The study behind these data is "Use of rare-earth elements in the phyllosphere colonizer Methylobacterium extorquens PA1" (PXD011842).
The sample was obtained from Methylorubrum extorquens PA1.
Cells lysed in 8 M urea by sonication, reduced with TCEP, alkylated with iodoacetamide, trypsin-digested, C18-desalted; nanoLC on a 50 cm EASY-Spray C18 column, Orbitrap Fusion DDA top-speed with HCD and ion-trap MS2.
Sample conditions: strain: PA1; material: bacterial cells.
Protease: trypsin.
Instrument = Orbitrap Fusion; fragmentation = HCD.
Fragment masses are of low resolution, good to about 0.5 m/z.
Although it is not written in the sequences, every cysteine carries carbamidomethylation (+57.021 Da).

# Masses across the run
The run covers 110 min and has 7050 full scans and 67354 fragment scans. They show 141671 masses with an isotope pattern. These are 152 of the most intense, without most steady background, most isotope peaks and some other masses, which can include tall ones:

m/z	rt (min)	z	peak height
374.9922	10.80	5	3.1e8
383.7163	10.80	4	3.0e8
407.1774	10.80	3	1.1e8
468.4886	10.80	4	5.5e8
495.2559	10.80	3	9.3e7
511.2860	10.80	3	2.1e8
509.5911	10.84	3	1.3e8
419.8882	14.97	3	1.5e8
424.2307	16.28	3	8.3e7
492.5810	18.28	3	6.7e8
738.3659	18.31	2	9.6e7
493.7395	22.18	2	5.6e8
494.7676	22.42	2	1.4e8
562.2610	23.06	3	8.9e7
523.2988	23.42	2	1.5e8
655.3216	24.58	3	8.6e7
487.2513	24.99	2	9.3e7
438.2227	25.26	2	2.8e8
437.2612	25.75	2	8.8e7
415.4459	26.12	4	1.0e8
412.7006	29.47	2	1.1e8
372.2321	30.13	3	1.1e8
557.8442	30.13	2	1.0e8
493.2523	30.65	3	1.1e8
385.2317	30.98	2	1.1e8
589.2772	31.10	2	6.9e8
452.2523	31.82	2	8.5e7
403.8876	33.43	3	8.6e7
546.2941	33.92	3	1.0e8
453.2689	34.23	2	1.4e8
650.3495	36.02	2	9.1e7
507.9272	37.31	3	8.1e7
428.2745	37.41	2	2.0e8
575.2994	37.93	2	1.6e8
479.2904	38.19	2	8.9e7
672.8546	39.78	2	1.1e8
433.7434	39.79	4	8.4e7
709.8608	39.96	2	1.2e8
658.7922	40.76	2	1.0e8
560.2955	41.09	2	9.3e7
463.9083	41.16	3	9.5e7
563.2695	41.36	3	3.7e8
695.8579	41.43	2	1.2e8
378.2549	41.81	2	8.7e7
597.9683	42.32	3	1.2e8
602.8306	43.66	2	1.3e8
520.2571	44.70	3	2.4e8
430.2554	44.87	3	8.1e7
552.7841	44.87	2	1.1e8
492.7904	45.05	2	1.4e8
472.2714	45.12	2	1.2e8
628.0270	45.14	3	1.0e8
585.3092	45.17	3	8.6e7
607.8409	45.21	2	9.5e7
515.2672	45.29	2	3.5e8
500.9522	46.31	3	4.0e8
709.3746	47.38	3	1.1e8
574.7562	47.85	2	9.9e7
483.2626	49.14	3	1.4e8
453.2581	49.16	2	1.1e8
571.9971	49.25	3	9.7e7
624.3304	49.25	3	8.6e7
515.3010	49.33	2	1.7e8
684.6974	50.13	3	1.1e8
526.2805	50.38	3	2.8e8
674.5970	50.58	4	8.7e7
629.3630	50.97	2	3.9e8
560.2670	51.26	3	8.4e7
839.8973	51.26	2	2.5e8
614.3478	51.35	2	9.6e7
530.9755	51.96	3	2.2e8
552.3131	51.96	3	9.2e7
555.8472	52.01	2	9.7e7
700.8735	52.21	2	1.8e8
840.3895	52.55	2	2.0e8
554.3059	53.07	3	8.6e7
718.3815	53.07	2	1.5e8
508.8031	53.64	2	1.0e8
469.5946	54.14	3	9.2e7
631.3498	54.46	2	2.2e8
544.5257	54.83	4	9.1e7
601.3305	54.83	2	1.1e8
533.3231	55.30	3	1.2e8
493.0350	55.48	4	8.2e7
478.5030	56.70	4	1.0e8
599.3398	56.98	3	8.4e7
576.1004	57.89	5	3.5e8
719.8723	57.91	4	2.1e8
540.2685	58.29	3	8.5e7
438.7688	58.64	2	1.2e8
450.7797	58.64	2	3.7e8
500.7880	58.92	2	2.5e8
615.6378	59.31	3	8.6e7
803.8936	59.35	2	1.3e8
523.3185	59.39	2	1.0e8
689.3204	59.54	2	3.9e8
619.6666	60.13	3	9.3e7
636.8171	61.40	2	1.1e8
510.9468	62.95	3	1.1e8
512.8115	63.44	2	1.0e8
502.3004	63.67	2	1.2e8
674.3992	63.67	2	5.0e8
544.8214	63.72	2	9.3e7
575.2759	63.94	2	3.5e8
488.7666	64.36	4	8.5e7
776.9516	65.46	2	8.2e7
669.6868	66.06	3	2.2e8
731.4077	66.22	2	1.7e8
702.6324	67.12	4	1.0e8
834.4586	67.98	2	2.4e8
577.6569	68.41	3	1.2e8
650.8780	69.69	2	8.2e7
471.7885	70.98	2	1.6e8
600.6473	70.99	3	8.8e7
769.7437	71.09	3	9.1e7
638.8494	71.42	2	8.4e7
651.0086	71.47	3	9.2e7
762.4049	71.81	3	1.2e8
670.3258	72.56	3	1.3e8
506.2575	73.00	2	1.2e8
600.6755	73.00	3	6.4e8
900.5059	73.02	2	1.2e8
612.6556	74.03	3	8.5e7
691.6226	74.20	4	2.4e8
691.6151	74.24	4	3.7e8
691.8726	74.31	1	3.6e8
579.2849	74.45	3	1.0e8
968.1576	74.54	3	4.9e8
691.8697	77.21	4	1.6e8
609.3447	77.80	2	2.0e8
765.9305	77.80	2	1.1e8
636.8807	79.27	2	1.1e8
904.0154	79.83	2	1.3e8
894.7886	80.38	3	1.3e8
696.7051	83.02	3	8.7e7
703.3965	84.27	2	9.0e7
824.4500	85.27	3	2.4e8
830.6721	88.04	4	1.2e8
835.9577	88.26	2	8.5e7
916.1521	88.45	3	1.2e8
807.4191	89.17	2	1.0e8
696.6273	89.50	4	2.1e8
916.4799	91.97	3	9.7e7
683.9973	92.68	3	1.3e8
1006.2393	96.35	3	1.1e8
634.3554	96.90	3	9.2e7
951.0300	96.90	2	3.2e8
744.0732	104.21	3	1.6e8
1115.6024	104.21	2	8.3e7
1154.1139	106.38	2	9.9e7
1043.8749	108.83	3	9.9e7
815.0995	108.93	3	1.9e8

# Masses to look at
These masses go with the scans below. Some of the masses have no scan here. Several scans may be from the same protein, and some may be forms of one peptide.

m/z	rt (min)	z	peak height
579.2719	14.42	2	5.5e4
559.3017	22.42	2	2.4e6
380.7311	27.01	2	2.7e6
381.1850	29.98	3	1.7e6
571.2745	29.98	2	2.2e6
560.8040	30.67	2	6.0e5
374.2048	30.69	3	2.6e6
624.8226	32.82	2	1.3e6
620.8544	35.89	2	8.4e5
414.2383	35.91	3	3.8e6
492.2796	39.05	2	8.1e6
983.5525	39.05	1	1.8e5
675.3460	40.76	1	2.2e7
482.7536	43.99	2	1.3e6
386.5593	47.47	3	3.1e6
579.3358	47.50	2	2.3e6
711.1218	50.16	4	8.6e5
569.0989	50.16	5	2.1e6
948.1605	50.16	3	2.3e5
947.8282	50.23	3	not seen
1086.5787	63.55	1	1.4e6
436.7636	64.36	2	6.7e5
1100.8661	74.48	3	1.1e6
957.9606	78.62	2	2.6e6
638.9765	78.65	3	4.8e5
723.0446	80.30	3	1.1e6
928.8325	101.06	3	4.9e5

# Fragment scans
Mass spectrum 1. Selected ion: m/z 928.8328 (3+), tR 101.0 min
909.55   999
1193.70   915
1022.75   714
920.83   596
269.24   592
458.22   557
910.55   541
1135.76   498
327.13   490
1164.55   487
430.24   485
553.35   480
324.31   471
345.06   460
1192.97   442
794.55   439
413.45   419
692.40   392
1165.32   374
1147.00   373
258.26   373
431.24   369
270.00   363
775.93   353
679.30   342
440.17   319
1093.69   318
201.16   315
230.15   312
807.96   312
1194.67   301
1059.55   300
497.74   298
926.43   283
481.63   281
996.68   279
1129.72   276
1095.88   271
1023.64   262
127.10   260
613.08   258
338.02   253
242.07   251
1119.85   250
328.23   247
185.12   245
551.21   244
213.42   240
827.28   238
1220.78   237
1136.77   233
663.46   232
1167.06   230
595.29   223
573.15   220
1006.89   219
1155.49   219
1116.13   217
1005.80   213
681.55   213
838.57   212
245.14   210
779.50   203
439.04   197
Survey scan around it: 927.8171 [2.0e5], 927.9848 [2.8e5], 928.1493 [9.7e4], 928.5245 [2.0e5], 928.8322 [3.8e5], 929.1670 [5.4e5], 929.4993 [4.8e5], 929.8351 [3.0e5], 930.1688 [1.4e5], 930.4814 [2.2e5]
Best hit: SLSGLPPEPASLSGSGLVLIDLQNTYR, very likely, 90%
Protein: Isochorismatase hydrolase (Mchl_4163, B7L135, Methylorubrum extorquens)
Fragment ions:
- y7+, 909.55
- y8+, 1022.75
- b5+, 458.22
- y7+ M+1, 910.55
- y9+, 1135.76
- y22++, 1164.55
- y4+, 553.35
- y6+, 794.55
- b17++, 775.93
- b2+, 201.16
- y8+ M+1, 1023.64
- y23++, 1220.78
- y9+ M+1, 1136.77
- y5-H2O+, 663.46
- y5+, 681.55

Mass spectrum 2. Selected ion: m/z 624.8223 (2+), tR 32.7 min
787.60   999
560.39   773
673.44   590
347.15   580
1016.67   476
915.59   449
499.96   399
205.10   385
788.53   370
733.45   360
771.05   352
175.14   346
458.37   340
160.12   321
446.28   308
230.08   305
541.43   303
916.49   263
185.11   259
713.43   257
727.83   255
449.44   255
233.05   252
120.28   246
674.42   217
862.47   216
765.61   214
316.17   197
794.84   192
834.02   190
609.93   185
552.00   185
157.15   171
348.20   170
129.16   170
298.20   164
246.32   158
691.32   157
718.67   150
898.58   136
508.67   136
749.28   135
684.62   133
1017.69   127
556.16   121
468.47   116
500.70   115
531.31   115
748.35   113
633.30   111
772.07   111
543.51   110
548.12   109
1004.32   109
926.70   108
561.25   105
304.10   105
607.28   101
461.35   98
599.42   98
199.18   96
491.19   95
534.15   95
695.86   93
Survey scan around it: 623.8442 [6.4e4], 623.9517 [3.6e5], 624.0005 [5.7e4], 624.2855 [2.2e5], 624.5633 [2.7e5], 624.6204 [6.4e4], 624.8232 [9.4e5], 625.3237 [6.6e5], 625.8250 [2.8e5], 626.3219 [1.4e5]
Best hit: MTTQNLNVTAR, near certain, 99%
Protein: Uncharacterized protein (BK022_10285, A0A1S1P6N6, Methylorubrum extorquens)
Fragment ions:
- y7+, 787.60
- y5+, 560.39
- y6+, 673.44
- y3+, 347.15
- y9+, 1016.67
- y8+, 915.59
- a2+, 205.10
- y7+ M+1, 788.53
- y1+, 175.14
- y8++, 458.37
- y4+, 446.28
- y8+ M+1, 916.49
- b2+, 233.05
- y6+ M+1, 674.42
- b3-H2O+, 316.17
- y1-H2O+, 157.15
- y2+, 246.32
- y9+ M+1, 1017.69
- y5+ M+1, 561.25

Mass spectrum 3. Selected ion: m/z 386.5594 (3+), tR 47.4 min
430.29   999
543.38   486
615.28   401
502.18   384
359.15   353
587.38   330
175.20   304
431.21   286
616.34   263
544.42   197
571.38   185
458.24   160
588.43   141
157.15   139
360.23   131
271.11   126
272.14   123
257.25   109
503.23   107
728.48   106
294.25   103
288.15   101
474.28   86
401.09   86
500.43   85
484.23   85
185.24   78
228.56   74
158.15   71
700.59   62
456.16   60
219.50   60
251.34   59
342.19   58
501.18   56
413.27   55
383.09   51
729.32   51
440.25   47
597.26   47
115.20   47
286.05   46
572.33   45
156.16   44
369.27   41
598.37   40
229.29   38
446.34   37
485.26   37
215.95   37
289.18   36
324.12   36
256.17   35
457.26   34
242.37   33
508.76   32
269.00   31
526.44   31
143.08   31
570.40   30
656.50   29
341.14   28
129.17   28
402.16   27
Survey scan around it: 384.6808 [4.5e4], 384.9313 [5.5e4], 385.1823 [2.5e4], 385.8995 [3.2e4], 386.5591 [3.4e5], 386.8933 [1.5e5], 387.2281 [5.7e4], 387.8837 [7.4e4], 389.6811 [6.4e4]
Best hit: ERDTLLAALR, near certain, 99%
Protein: Uncharacterized protein (BK022_10285, A0A1S1P6N6, Methylorubrum extorquens)
Fragment ions:
- y4+, 430.29
- y5+, 543.38
- b5+, 615.28
- b4+, 502.18
- y3+, 359.15
- y1+, 175.20
- y4+ M+1, 431.21
- y5+ M+1, 544.42
- y1-H2O+, 157.15
- y2-NH3+, 271.11
- b4+ M+1, 503.23
- b6+, 728.48
- y2+, 288.15
- b3+, 401.09
- b4-H2O+, 484.23
- y3-NH3+, 342.19
- y4-NH3+, 413.27
- b6+ M+1, 729.32
- b5-H2O+, 597.26
- b2+, 286.05
- y6+, 656.50
- b3+ M+1, 402.16

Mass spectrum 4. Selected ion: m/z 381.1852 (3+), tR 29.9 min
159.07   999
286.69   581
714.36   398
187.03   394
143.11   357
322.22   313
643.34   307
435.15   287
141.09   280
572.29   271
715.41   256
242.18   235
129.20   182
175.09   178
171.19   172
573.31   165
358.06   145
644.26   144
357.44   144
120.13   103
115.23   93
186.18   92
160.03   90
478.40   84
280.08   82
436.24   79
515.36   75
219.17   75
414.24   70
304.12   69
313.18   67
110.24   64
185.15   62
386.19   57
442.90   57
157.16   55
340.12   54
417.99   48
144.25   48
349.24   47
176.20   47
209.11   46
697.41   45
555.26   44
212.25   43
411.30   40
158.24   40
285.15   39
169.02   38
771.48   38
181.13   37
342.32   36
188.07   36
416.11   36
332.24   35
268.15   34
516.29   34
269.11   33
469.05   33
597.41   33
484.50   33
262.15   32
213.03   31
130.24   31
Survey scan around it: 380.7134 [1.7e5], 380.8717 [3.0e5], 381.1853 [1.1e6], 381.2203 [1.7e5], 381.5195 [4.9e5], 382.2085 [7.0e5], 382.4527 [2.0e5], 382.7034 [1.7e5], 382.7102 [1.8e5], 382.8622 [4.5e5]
Best hit: DAAGIAAHMER, near certain, 99%
Protein: Aminotransferase (BK022_07380, A0A1S1P7Y7, Methylorubrum extorquens)
Fragment ions:
- a2+, 159.07
- y4++, 286.69
- y6+, 714.36
- b2+, 187.03
- y5++, 322.22
- y5+, 643.34
- y3+, 435.15
- y4+, 572.29
- y1+, 175.09
- y6++, 358.06
- y5+ M+1, 644.26
- y9++, 478.40
- y3+ M+1, 436.24
- y7++, 414.24
- y2+, 304.12
- y8++, 442.90
- y4-NH3+, 555.26
- b2-H2O+, 169.02

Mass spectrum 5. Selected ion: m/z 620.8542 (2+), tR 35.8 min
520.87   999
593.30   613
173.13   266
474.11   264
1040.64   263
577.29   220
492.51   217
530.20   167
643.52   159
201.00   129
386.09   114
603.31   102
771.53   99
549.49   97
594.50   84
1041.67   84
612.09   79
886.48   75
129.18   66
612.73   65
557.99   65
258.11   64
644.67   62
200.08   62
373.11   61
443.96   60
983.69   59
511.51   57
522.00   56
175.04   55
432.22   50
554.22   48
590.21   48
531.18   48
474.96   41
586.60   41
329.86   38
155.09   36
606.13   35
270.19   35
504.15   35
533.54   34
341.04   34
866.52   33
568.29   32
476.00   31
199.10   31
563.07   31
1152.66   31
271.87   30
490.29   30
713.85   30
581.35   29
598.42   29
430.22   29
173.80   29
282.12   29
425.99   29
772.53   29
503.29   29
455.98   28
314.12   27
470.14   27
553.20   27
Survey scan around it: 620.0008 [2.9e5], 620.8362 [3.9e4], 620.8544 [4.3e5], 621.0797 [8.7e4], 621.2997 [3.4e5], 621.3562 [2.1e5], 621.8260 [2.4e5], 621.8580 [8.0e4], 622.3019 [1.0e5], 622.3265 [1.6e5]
Best hit: SIGPDKLNQLR, near certain, 99%
Protein: Aminotransferase (BK022_07380, A0A1S1P7Y7, Methylorubrum extorquens)
Fragment ions:
- y9++, 520.87
- a2+, 173.13
- y9+, 1040.64
- y10++, 577.29
- y8++, 492.51
- y4+, 530.20
- y5+, 643.52
- b2+, 201.00
- y6++, 386.09
- y6+, 771.53
- y9+ M+1, 1041.67
- y7+, 886.48
- b3+, 258.11
- y5+ M+1, 644.67
- y1+, 175.04
- y4+ M+1, 531.18
- y2-H2O+, 270.19
- b6-NH3+, 581.35
- b6+, 598.42
- y6+ M+1, 772.53
- b5+, 470.14

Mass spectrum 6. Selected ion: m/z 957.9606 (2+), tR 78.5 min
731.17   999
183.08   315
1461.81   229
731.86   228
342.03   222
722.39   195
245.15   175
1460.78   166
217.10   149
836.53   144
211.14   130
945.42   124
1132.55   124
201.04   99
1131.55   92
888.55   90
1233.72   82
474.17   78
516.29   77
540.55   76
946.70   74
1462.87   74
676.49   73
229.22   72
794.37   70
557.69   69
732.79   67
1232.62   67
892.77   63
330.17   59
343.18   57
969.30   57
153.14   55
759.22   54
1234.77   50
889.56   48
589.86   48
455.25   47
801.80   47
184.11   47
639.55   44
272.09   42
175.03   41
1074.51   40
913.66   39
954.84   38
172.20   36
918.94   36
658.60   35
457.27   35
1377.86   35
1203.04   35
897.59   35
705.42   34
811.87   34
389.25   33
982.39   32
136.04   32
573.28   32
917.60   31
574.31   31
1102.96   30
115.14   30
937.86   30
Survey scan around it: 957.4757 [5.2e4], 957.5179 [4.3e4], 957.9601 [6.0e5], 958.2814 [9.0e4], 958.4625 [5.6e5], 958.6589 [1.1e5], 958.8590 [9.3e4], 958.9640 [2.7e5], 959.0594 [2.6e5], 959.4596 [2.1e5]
Best hit: MIPIPMTGEGPDMAAVER, near certain, 99%
Protein: Aminotransferase (BK022_07380, A0A1S1P7Y7, Methylorubrum extorquens)
Fragment ions:
- y14++, 731.17
- b3+, 342.03
- b2+, 245.15
- y14+, 1460.78
- a2+, 217.10
- y9+, 945.42
- y11+, 1131.55
- y8+, 888.55
- y4+, 474.17
- y6+, 676.49
- y12+, 1232.62
- y8+ M+1, 889.56
- b4+, 455.25
- y1+, 175.03
- y10+, 1074.51
- y4-NH3+, 457.27

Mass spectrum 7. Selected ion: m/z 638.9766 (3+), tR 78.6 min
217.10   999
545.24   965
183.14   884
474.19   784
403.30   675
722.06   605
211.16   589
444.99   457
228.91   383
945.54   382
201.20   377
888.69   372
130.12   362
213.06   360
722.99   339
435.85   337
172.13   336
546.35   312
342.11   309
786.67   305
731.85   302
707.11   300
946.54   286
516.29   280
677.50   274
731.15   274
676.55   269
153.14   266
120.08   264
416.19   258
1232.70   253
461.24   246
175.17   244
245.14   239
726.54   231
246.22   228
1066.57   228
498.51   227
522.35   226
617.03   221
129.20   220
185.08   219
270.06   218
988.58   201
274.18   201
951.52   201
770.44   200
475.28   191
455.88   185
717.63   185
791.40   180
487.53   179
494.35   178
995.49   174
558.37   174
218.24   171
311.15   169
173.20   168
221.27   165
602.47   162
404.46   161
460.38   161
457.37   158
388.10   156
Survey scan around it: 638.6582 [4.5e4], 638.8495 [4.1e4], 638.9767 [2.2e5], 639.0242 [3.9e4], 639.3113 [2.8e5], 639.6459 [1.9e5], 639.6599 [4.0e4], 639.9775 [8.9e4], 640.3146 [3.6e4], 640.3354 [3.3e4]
The same neutral mass as scan 6, at another charge and at about the same time. The peaks in common include scan 6's b2+, b3+, y1+, y4+, y8+, y9+, y12+ and y14++.
Best hit: MIPIPMTGEGPDMAAVER, near certain, 99%
Protein: Aminotransferase (BK022_07380, A0A1S1P7Y7, Methylorubrum extorquens)
Fragment ions:
- a2+, 217.10
- y5+, 545.24
- y4+, 474.19
- y3+, 403.30
- y8++, 444.99
- y9+, 945.54
- y8+, 888.69
- y5+ M+1, 546.35
- b3+, 342.11
- y9+ M+1, 946.54
- y14++, 731.15
- y12+, 1232.70
- y1+, 175.17
- b2+, 245.14
- y12++, 617.03
- y4+ M+1, 475.28
- y7+, 791.40
- y3+ M+1, 404.46

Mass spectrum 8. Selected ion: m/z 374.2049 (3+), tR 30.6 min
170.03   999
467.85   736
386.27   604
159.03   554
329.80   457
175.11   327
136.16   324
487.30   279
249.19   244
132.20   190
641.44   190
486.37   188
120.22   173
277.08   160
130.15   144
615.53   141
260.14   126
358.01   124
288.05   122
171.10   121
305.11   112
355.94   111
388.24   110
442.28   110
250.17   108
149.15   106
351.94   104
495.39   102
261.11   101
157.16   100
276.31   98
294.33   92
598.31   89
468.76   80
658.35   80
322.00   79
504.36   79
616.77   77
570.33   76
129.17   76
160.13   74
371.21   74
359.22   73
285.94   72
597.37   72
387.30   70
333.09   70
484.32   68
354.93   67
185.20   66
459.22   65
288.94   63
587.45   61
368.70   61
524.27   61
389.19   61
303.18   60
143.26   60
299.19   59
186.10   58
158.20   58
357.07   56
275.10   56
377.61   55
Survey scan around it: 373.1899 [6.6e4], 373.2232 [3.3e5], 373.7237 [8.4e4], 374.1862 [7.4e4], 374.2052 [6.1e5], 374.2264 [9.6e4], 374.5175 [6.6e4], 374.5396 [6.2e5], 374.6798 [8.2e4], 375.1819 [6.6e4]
Best hit: WYLAQAGRR, near certain, 98%
Protein: Aminotransferase (BK022_07380, A0A1S1P7Y7, Methylorubrum extorquens)
Fragment ions:
- y8++, 467.85
- y7++, 386.27
- imm. W, 159.03
- y6++, 329.80
- y1+, 175.11
- imm. Y, 136.16
- y3+, 388.24
- y1-H2O+, 157.16
- y5++, 294.33
- y6+, 658.35
- y5+, 587.45

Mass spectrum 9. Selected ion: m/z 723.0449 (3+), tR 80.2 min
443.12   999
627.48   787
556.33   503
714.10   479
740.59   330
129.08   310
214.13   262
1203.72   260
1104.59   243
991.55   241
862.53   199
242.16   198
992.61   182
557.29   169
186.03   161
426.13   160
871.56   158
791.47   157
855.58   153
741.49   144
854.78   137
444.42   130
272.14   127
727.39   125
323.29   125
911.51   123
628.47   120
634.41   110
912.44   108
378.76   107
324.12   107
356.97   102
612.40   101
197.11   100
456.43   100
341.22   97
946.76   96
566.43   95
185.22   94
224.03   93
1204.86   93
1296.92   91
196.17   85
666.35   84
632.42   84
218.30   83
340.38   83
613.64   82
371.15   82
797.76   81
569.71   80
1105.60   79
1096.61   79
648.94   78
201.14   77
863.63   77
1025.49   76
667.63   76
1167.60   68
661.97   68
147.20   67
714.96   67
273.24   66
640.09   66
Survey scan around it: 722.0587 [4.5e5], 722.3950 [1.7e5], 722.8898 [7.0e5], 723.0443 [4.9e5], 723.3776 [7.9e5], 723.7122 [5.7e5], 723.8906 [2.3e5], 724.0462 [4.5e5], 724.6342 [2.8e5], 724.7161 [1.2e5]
Best hit: GKPASDQLDLAAEMLALPGNR, near certain, 99%
Protein: Aminotransferase (BK022_07380, A0A1S1P7Y7, Methylorubrum extorquens)
Fragment ions:
- y4+, 443.12
- y6+, 627.48
- y5+ or b6+, 556.33
- b14++, 714.10
- y7+, 740.59
- y19++, 991.55
- b2+, 186.03
- y8+, 871.56
- y7+ M+1, 741.49
- y2-NH3+, 272.14
- b18++, 911.51
- b7-H2O+, 666.35
- b11+, 1096.61
- b13++, 648.94
- b10+, 1025.49
- b12+, 1167.60
- b13-H2O++, 640.09

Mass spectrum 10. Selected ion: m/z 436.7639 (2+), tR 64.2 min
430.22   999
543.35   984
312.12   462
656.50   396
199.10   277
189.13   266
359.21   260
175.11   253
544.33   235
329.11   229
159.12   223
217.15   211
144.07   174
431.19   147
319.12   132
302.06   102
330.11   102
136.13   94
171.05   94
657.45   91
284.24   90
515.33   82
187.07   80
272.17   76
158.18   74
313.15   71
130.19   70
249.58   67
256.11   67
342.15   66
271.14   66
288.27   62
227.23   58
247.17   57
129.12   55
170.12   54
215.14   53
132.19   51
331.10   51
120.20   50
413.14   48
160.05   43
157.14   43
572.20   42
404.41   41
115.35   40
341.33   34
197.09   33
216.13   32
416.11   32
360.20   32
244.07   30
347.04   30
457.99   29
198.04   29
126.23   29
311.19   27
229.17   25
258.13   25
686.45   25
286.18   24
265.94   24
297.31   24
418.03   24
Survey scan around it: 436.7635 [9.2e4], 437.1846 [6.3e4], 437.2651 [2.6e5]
Relative to scan 3, the neutral mass is about 285.14 Da lighter. Recurring here: that scan's y1+, y2+, y3+, y4+, y5+ and y6+. Shifted by that mass: that scan's b4+ to 217.15 (b2+ here).
Best hit: DTLLAALR, near certain, 99%
Protein: Uncharacterized protein (BK022_10285, A0A1S1P6N6, Methylorubrum extorquens)
Fragment ions:
- y4+, 430.22
- y5+, 543.35
- b3-H2O+, 312.12
- y6+, 656.50
- b2-H2O+, 199.10
- a2+, 189.13
- y3+, 359.21
- y1+, 175.11
- y5+ M+1, 544.33
- b2+, 217.15
- y4+ M+1, 431.19
- a3+, 302.06
- y6+ M+1, 657.45
- y2-NH3+, 271.14
- y2+, 288.27
- y1-H2O+, 157.14
- y3+ M+1, 360.20

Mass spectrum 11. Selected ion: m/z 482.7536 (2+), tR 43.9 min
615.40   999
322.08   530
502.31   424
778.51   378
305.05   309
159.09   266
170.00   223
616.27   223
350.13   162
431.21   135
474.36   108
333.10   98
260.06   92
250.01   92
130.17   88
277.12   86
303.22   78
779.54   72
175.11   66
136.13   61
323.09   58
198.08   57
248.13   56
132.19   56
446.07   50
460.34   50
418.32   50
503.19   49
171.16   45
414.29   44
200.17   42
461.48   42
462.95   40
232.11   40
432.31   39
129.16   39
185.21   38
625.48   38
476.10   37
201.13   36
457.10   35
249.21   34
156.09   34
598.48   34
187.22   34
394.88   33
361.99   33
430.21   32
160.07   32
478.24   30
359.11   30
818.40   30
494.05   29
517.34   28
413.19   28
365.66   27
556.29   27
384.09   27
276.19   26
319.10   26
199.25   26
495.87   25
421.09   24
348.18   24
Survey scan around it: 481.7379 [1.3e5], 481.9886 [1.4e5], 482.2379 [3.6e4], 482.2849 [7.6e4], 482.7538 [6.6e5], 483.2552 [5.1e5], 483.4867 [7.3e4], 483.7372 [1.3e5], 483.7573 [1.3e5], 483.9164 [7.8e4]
Compared with scan 8, the neutral mass is about 156.10 Da lighter. Recurring here: scan 8's y1+. Moved by the same mass: that scan's y3+ to 232.11 (y2+ here), y5+ to 431.21 (y4+ here), y6+ to 502.31 (y5+ here).
Best hit: WYLAQAGR, near certain, 99%
Protein: Aminotransferase (BK022_07380, A0A1S1P7Y7, Methylorubrum extorquens)
Fragment ions:
- y6+, 615.40
- a2+, 322.08
- y5+, 502.31
- y7+, 778.51
- y6+ M+1, 616.27
- b2+, 350.13
- y4+, 431.21
- y3+, 303.22
- y7+ M+1, 779.54
- y1+, 175.11
- imm. Y, 136.13
- y5+ M+1, 503.19
- y2+, 232.11
- y4+ M+1, 432.31

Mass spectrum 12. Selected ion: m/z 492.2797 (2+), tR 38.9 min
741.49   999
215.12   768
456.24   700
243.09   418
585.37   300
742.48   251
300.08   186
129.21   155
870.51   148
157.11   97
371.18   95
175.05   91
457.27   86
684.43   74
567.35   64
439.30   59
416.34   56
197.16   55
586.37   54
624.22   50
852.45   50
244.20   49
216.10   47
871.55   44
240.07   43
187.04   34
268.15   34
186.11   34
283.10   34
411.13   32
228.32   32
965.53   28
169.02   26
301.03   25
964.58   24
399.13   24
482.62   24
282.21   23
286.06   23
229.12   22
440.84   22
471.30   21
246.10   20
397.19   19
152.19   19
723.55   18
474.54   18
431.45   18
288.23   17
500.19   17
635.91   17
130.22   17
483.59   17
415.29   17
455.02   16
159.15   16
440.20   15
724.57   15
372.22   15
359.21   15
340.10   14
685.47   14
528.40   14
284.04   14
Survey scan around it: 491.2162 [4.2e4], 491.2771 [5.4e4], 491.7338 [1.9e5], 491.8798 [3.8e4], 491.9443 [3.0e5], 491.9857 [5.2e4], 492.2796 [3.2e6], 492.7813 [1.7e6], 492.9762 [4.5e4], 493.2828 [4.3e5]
Best hit: LEGVEPAIR, near certain, 99%
Protein: Isochorismatase hydrolase (Mchl_4163, B7L135, Methylorubrum extorquens)
Fragment ions:
- y7+, 741.49
- a2+, 215.12
- y4+, 456.24
- b2+, 243.09
- y5+, 585.37
- y7+ M+1, 742.48
- b3+, 300.08
- y8+, 870.51
- y1-H2O+, 157.11
- y7++ or a4+, 371.18
- y1+, 175.05
- y4+ M+1, 457.27
- y6+, 684.43
- y5-H2O+, 567.35
- y4-NH3+, 439.30
- y5+ M+1, 586.37
- y8-H2O+, 852.45
- y8+ M+1, 871.55
- b3-NH3+, 283.10
- b4+, 399.13
- b3-H2O+, 282.21
- y2+, 288.23
- y4-NH3+ M+1, 440.20
- y3+, 359.21
- y6+ M+1, 685.47

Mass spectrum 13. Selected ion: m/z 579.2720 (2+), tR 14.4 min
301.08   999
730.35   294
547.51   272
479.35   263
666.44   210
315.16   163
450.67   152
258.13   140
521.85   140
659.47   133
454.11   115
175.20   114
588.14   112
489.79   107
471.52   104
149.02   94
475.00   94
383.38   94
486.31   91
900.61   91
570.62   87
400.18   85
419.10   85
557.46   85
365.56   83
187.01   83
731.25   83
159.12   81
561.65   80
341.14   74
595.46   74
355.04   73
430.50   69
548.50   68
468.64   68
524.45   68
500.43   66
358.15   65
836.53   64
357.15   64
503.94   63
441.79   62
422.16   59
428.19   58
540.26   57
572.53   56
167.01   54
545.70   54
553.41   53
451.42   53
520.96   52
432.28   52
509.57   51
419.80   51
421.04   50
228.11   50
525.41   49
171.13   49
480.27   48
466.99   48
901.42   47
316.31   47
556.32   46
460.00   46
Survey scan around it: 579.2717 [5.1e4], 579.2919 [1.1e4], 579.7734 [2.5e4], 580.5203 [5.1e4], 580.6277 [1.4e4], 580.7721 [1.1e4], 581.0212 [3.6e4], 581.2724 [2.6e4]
Against scan 4, the neutral mass is about 16.00 Da heavier. Shared peaks include scan 4's b2+ and y1+. Moved by the same mass, divided by the ion's charge: that scan's y4+ to 588.14, y5+ to 659.47, y6+ to 730.35, y9++ to 486.31.
Best hit: DAAGIAAHM[Oxidation]ER, near certain, 99%
Protein: Aminotransferase (BK022_07380, A0A1S1P7Y7, Methylorubrum extorquens)
Fragment ions:
- y6+, 730.35
- b4+, 315.16
- b3+, 258.13
- y10++, 521.85
- y5+, 659.47
- y1+, 175.20
- y4+, 588.14
- y9++, 486.31
- y8+, 900.61
- b2+, 187.01
- y6+ M+1, 731.25
- a2+, 159.12
- b9-H2O+, 836.53
- b5+, 428.19
- y8+ M+1, 901.42

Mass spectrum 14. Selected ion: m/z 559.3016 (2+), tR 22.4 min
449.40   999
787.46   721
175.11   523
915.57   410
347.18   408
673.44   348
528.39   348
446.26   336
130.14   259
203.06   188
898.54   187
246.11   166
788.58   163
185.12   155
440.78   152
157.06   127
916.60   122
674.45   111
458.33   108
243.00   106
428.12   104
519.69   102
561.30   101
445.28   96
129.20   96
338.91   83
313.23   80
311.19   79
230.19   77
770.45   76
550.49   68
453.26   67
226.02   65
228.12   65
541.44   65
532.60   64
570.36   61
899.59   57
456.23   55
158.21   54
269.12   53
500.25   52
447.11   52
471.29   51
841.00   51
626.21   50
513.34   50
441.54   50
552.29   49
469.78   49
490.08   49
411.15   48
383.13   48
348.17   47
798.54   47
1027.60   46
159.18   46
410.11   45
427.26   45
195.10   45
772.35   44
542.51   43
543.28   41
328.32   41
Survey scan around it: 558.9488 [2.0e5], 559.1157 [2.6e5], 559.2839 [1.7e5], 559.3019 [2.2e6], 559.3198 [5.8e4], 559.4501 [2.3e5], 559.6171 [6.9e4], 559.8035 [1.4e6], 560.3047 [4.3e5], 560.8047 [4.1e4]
Compared with scan 2, this peptide measures about 131.04 Da lighter. Shared peaks include scan 2's y2+, y3+, y4+, y6+, y7+, y8+ and y8++.
Best hit: TTQNLNVTAR, near certain, 99%
Protein: Uncharacterized protein (BK022_10285, A0A1S1P6N6, Methylorubrum extorquens)
Fragment ions:
- y8-H2O++, 449.40
- y7+, 787.46
- y1+ or a2+, 175.11
- y8+, 915.57
- y3+, 347.18
- y6+, 673.44
- y4+, 446.26
- b2+, 203.06
- y8-NH3+, 898.54
- y2+, 246.11
- y7+ M+1, 788.58
- b2-H2O+, 185.12
- y1-H2O+, 157.06
- y8+ M+1, 916.60
- y6+ M+1, 674.45
- y8++, 458.33
- b4-NH3+, 428.12
- b4+, 445.28
- b3-H2O+, 313.23
- y7-NH3+, 770.45
- y2-H2O+, 228.12
- y8-NH3+ M+1, 899.59
- y4+ M+1, 447.11
- b4-H2O+, 427.26

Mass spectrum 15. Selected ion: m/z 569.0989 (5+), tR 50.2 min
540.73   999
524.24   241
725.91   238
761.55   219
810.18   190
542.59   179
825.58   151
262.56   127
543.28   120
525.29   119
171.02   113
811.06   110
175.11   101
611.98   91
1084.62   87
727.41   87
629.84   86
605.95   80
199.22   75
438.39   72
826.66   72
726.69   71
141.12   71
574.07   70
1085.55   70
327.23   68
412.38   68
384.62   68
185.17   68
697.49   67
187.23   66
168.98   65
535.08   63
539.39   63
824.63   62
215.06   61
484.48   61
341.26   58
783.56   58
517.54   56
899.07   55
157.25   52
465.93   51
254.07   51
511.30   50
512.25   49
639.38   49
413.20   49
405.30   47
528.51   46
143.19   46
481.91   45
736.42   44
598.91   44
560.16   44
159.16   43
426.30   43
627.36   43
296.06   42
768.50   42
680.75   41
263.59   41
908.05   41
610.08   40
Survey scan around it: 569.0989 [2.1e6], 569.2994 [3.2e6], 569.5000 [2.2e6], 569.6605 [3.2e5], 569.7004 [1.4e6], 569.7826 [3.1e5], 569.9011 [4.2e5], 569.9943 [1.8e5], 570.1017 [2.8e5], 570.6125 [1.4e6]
Best hit: VVQLAGEAGIALTPAGATHPYGKDPHDR, near certain, 99%
Protein: Aminotransferase (BK022_07380, A0A1S1P7Y7, Methylorubrum extorquens)
Fragment ions:
- y15+++, 540.73
- y4+, 524.24
- y13++, 725.91
- y14++, 761.55
- y15++, 810.18
- b9+, 825.58
- y4++, 262.56
- a2+, 171.02
- y1+, 175.11
- y9+, 1084.62
- b2+, 199.22
- b9+ M+1, 826.66
- y9+ M+1, 1085.55
- b3+, 327.23
- b7+, 697.49
- y7+, 824.63
- b5+, 511.30
- y5+, 639.38
- b8+, 768.50

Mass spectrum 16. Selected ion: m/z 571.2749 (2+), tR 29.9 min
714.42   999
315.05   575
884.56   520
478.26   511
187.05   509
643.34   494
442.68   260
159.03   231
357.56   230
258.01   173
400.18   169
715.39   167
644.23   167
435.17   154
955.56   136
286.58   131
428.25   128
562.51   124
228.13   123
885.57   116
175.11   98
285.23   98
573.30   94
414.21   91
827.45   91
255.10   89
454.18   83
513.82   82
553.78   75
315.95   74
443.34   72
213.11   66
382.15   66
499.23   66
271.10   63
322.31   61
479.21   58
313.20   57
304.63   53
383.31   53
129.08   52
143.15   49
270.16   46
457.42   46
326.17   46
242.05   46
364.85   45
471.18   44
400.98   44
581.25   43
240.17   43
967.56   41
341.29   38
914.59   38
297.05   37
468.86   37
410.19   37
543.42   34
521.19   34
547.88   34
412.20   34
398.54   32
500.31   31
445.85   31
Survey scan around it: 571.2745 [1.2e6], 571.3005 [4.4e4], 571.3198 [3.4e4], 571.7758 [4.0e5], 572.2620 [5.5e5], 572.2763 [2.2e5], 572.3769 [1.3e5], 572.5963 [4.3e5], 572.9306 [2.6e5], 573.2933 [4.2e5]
Same neutral mass as scan 4, in a different charge state and at about the same time. Shared peaks include scan 4's y1+, y3+, y5+, y5++, y6+, y7++, y8++ and y9++.
Best hit: DAAGIAAHMER, near certain, 99%
Protein: Aminotransferase (BK022_07380, A0A1S1P7Y7, Methylorubrum extorquens)
Fragment ions:
- y6+, 714.42
- b4+, 315.05
- y8+, 884.56
- y9++, 478.26
- b2+, 187.05
- y5+, 643.34
- y8++, 442.68
- a2+, 159.03
- y6++, 357.56
- b3+, 258.01
- y6+ M+1, 715.39
- y5+ M+1, 644.23
- y3+, 435.17
- y9+, 955.56
- b5+, 428.25
- precursor-H2O++, 562.51
- y8+ M+1, 885.57
- y1+, 175.11
- y7++, 414.21
- y7+, 827.45
- y10++, 513.82
- b6+, 499.23
- y5++, 322.31
- b3-H2O+, 240.17
- b10+, 967.56
- b4-H2O+, 297.05
- b5-H2O+, 410.19

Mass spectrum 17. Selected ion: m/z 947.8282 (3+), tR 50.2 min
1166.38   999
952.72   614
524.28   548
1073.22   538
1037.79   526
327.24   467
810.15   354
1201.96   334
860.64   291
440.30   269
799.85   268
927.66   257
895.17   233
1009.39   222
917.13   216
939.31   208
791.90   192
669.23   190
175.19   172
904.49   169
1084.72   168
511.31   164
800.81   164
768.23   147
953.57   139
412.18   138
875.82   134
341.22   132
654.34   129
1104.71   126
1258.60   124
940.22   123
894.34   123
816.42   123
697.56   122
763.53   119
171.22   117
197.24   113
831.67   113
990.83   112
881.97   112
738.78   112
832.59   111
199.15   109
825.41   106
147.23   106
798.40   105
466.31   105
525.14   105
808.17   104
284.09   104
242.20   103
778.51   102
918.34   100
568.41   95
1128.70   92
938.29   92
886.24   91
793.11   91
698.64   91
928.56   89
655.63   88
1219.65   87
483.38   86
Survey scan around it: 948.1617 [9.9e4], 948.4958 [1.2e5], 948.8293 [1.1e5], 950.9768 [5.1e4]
Same neutral mass as scan 15, at another charge and at about the same time. Shared peaks include that scan's b2+, b3+, b5+, b9+, y1+, y4+ and y15++.
Best hit: VVQLAGEAGIALTPAGATHPYGKDPHDR, near certain, 99%
Protein: Aminotransferase (BK022_07380, A0A1S1P7Y7, Methylorubrum extorquens)
Fragment ions:
- y23++, 1166.38
- y18++, 952.72
- y4+, 524.28
- y21++, 1073.22
- y20++, 1037.79
- b3+, 327.24
- y15++, 810.15
- y24++, 1201.96
- y16++, 860.64
- b4+, 440.30
- y17++, 917.13
- y1+, 175.19
- b5+, 511.31
- b12-H2O+, 1104.71
- y25++, 1258.60
- y12++ or b7+, 697.56
- a2+, 171.22
- b2+, 199.15
- b9+, 825.41
- y4+ M+1, 525.14
- b6+, 568.41
- y22-H2O++, 1128.70
- a5+, 483.38

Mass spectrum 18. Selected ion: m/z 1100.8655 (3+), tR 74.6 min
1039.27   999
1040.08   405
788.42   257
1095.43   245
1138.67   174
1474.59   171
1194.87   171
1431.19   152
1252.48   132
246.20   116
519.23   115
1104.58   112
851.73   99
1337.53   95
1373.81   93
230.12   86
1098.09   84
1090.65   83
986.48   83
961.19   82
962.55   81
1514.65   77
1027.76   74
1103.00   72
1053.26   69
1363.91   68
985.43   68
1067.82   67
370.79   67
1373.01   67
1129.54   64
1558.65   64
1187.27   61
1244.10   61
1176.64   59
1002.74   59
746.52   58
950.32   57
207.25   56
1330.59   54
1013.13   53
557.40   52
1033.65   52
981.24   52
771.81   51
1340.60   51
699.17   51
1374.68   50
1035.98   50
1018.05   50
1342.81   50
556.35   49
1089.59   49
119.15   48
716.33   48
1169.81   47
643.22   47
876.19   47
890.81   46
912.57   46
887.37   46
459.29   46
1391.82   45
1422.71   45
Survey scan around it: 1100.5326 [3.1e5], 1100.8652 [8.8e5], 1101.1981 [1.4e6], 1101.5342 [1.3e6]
Best hit: GKPASDQLDLAAEMLALPGN[Deamidated]RDTTAEDGTDAR, toss-up, 45%; or GKPASDQLDLAAEMLALPGNRDTTAEDGTDAR picked at isotope +1, long shot, 10%; or something unlisted, toss-up, 45%
Protein: Aminotransferase (BK022_07380, A0A1S1P7Y7, Methylorubrum extorquens), if the peptide is right
Fragment ions (best match):
- y30+++, 1039.27
- y22++, 1138.67
- y28++, 1474.59
- y23++, 1194.87
- y24++, 1252.48
- y2+, 246.20
- y5+, 519.23
- y21++, 1103.00
- y20++, 1067.82
- y26++, 1373.01
- y22-H2O++, 1129.54
- b6+, 556.35
- b9+, 912.57
- b27++, 1391.82
- y13+, 1422.71

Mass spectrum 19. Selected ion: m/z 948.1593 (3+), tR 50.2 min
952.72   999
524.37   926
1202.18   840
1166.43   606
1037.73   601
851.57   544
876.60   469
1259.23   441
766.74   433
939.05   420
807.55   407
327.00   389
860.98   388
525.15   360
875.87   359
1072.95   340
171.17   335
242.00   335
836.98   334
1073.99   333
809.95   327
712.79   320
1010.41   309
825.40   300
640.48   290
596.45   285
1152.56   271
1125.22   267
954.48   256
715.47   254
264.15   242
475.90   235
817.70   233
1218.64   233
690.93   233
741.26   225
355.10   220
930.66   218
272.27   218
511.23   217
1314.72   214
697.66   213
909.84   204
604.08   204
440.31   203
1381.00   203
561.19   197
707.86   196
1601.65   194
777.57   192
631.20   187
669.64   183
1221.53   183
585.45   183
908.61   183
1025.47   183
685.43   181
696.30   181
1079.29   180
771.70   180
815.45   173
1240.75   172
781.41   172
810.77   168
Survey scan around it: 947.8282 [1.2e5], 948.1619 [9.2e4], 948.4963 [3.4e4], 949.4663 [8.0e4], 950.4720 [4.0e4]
Best hit: VVQLAGEAGIALTPAGATHPYGKDPHDR picked at isotope +1, long shot, 35%; or something unlisted, likely, 65%
Protein: Aminotransferase (BK022_07380, A0A1S1P7Y7, Methylorubrum extorquens), if the peptide is right
Fragment ions:
- y18++, 952.72
- y4+, 524.37
- y23++, 1166.43
- y20++, 1037.73
- b26+++ or y16-H2O++, 851.57
- b3+, 327.00
- y21++, 1072.95
- a2+, 171.17
- y15++, 809.95
- b9+, 825.40
- b5+, 511.23
- b4+, 440.31
- y10+, 1221.53
- b15++, 696.30

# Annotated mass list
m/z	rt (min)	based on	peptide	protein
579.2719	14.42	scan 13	DAAGIAAHM[Oxidation]ER	Aminotransferase (A0A1S1P7Y7)
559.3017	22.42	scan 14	TTQNLNVTAR	Uncharacterized protein (A0A1S1P6N6)
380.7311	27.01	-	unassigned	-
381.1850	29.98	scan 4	DAAGIAAHMER	Aminotransferase (A0A1S1P7Y7)
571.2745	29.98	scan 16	DAAGIAAHMER	Aminotransferase (A0A1S1P7Y7)
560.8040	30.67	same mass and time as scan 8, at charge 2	WYLAQAGRR	Aminotransferase (A0A1S1P7Y7)
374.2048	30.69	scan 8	WYLAQAGRR	Aminotransferase (A0A1S1P7Y7)
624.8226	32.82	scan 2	MTTQNLNVTAR	Uncharacterized protein (A0A1S1P6N6)
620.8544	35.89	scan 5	SIGPDKLNQLR	Aminotransferase (A0A1S1P7Y7)
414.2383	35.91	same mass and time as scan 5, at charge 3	SIGPDKLNQLR	Aminotransferase (A0A1S1P7Y7)
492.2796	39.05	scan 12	LEGVEPAIR	Isochorismatase hydrolase (B7L135)
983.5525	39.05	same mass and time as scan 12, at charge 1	LEGVEPAIR	Isochorismatase hydrolase (B7L135)
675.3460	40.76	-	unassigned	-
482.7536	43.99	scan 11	WYLAQAGR	Aminotransferase (A0A1S1P7Y7)
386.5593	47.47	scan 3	ERDTLLAALR	Uncharacterized protein (A0A1S1P6N6)
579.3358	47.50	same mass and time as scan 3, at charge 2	ERDTLLAALR	Uncharacterized protein (A0A1S1P6N6)
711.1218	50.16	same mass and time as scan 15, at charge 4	VVQLAGEAGIALTPAGATHPYGKDPHDR	Aminotransferase (A0A1S1P7Y7)
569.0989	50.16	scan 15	VVQLAGEAGIALTPAGATHPYGKDPHDR	Aminotransferase (A0A1S1P7Y7)
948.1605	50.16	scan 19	VVQLAGEAGIALTPAGATHPYGKDPHDR picked at isotope +1 (only a guess)	Aminotransferase (A0A1S1P7Y7), if the peptide is right
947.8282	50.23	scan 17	VVQLAGEAGIALTPAGATHPYGKDPHDR	Aminotransferase (A0A1S1P7Y7)
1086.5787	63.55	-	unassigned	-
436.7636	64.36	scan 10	DTLLAALR	Uncharacterized protein (A0A1S1P6N6)
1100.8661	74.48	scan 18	GKPASDQLDLAAEMLALPGN[Deamidated]RDTTAEDGTDAR (only a guess)	Aminotransferase (A0A1S1P7Y7), if the peptide is right
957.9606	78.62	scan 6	MIPIPMTGEGPDMAAVER	Aminotransferase (A0A1S1P7Y7)
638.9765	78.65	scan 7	MIPIPMTGEGPDMAAVER	Aminotransferase (A0A1S1P7Y7)
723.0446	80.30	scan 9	GKPASDQLDLAAEMLALPGNR	Aminotransferase (A0A1S1P7Y7)
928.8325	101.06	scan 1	SLSGLPPEPASLSGSGLVLIDLQNTYR	Isochorismatase hydrolase (B7L135)

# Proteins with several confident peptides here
- Scans 1 and 12: 2 peptides of Isochorismatase hydrolase (Mchl_4163, B7L135, Methylorubrum extorquens). These scans cover residues 9-35 and 41-49 of its 199 residues.
- Scans 2, 3, 10 and 14: 4 peptides of Uncharacterized protein (BK022_10285, A0A1S1P6N6, Methylorubrum extorquens). These scans cover residues 1-21 of its 76 residues.
- Scans 4, 5, 6, 7, 8, 9, 11, 13, 15, 16 and 17: 7 peptides of Aminotransferase (BK022_07380, A0A1S1P7Y7, Methylorubrum extorquens). These scans cover residues 38-58, 154-171, 277-296, 303-313 and 362-389 of its 425 residues. Scans 18 and 19 may belong here too.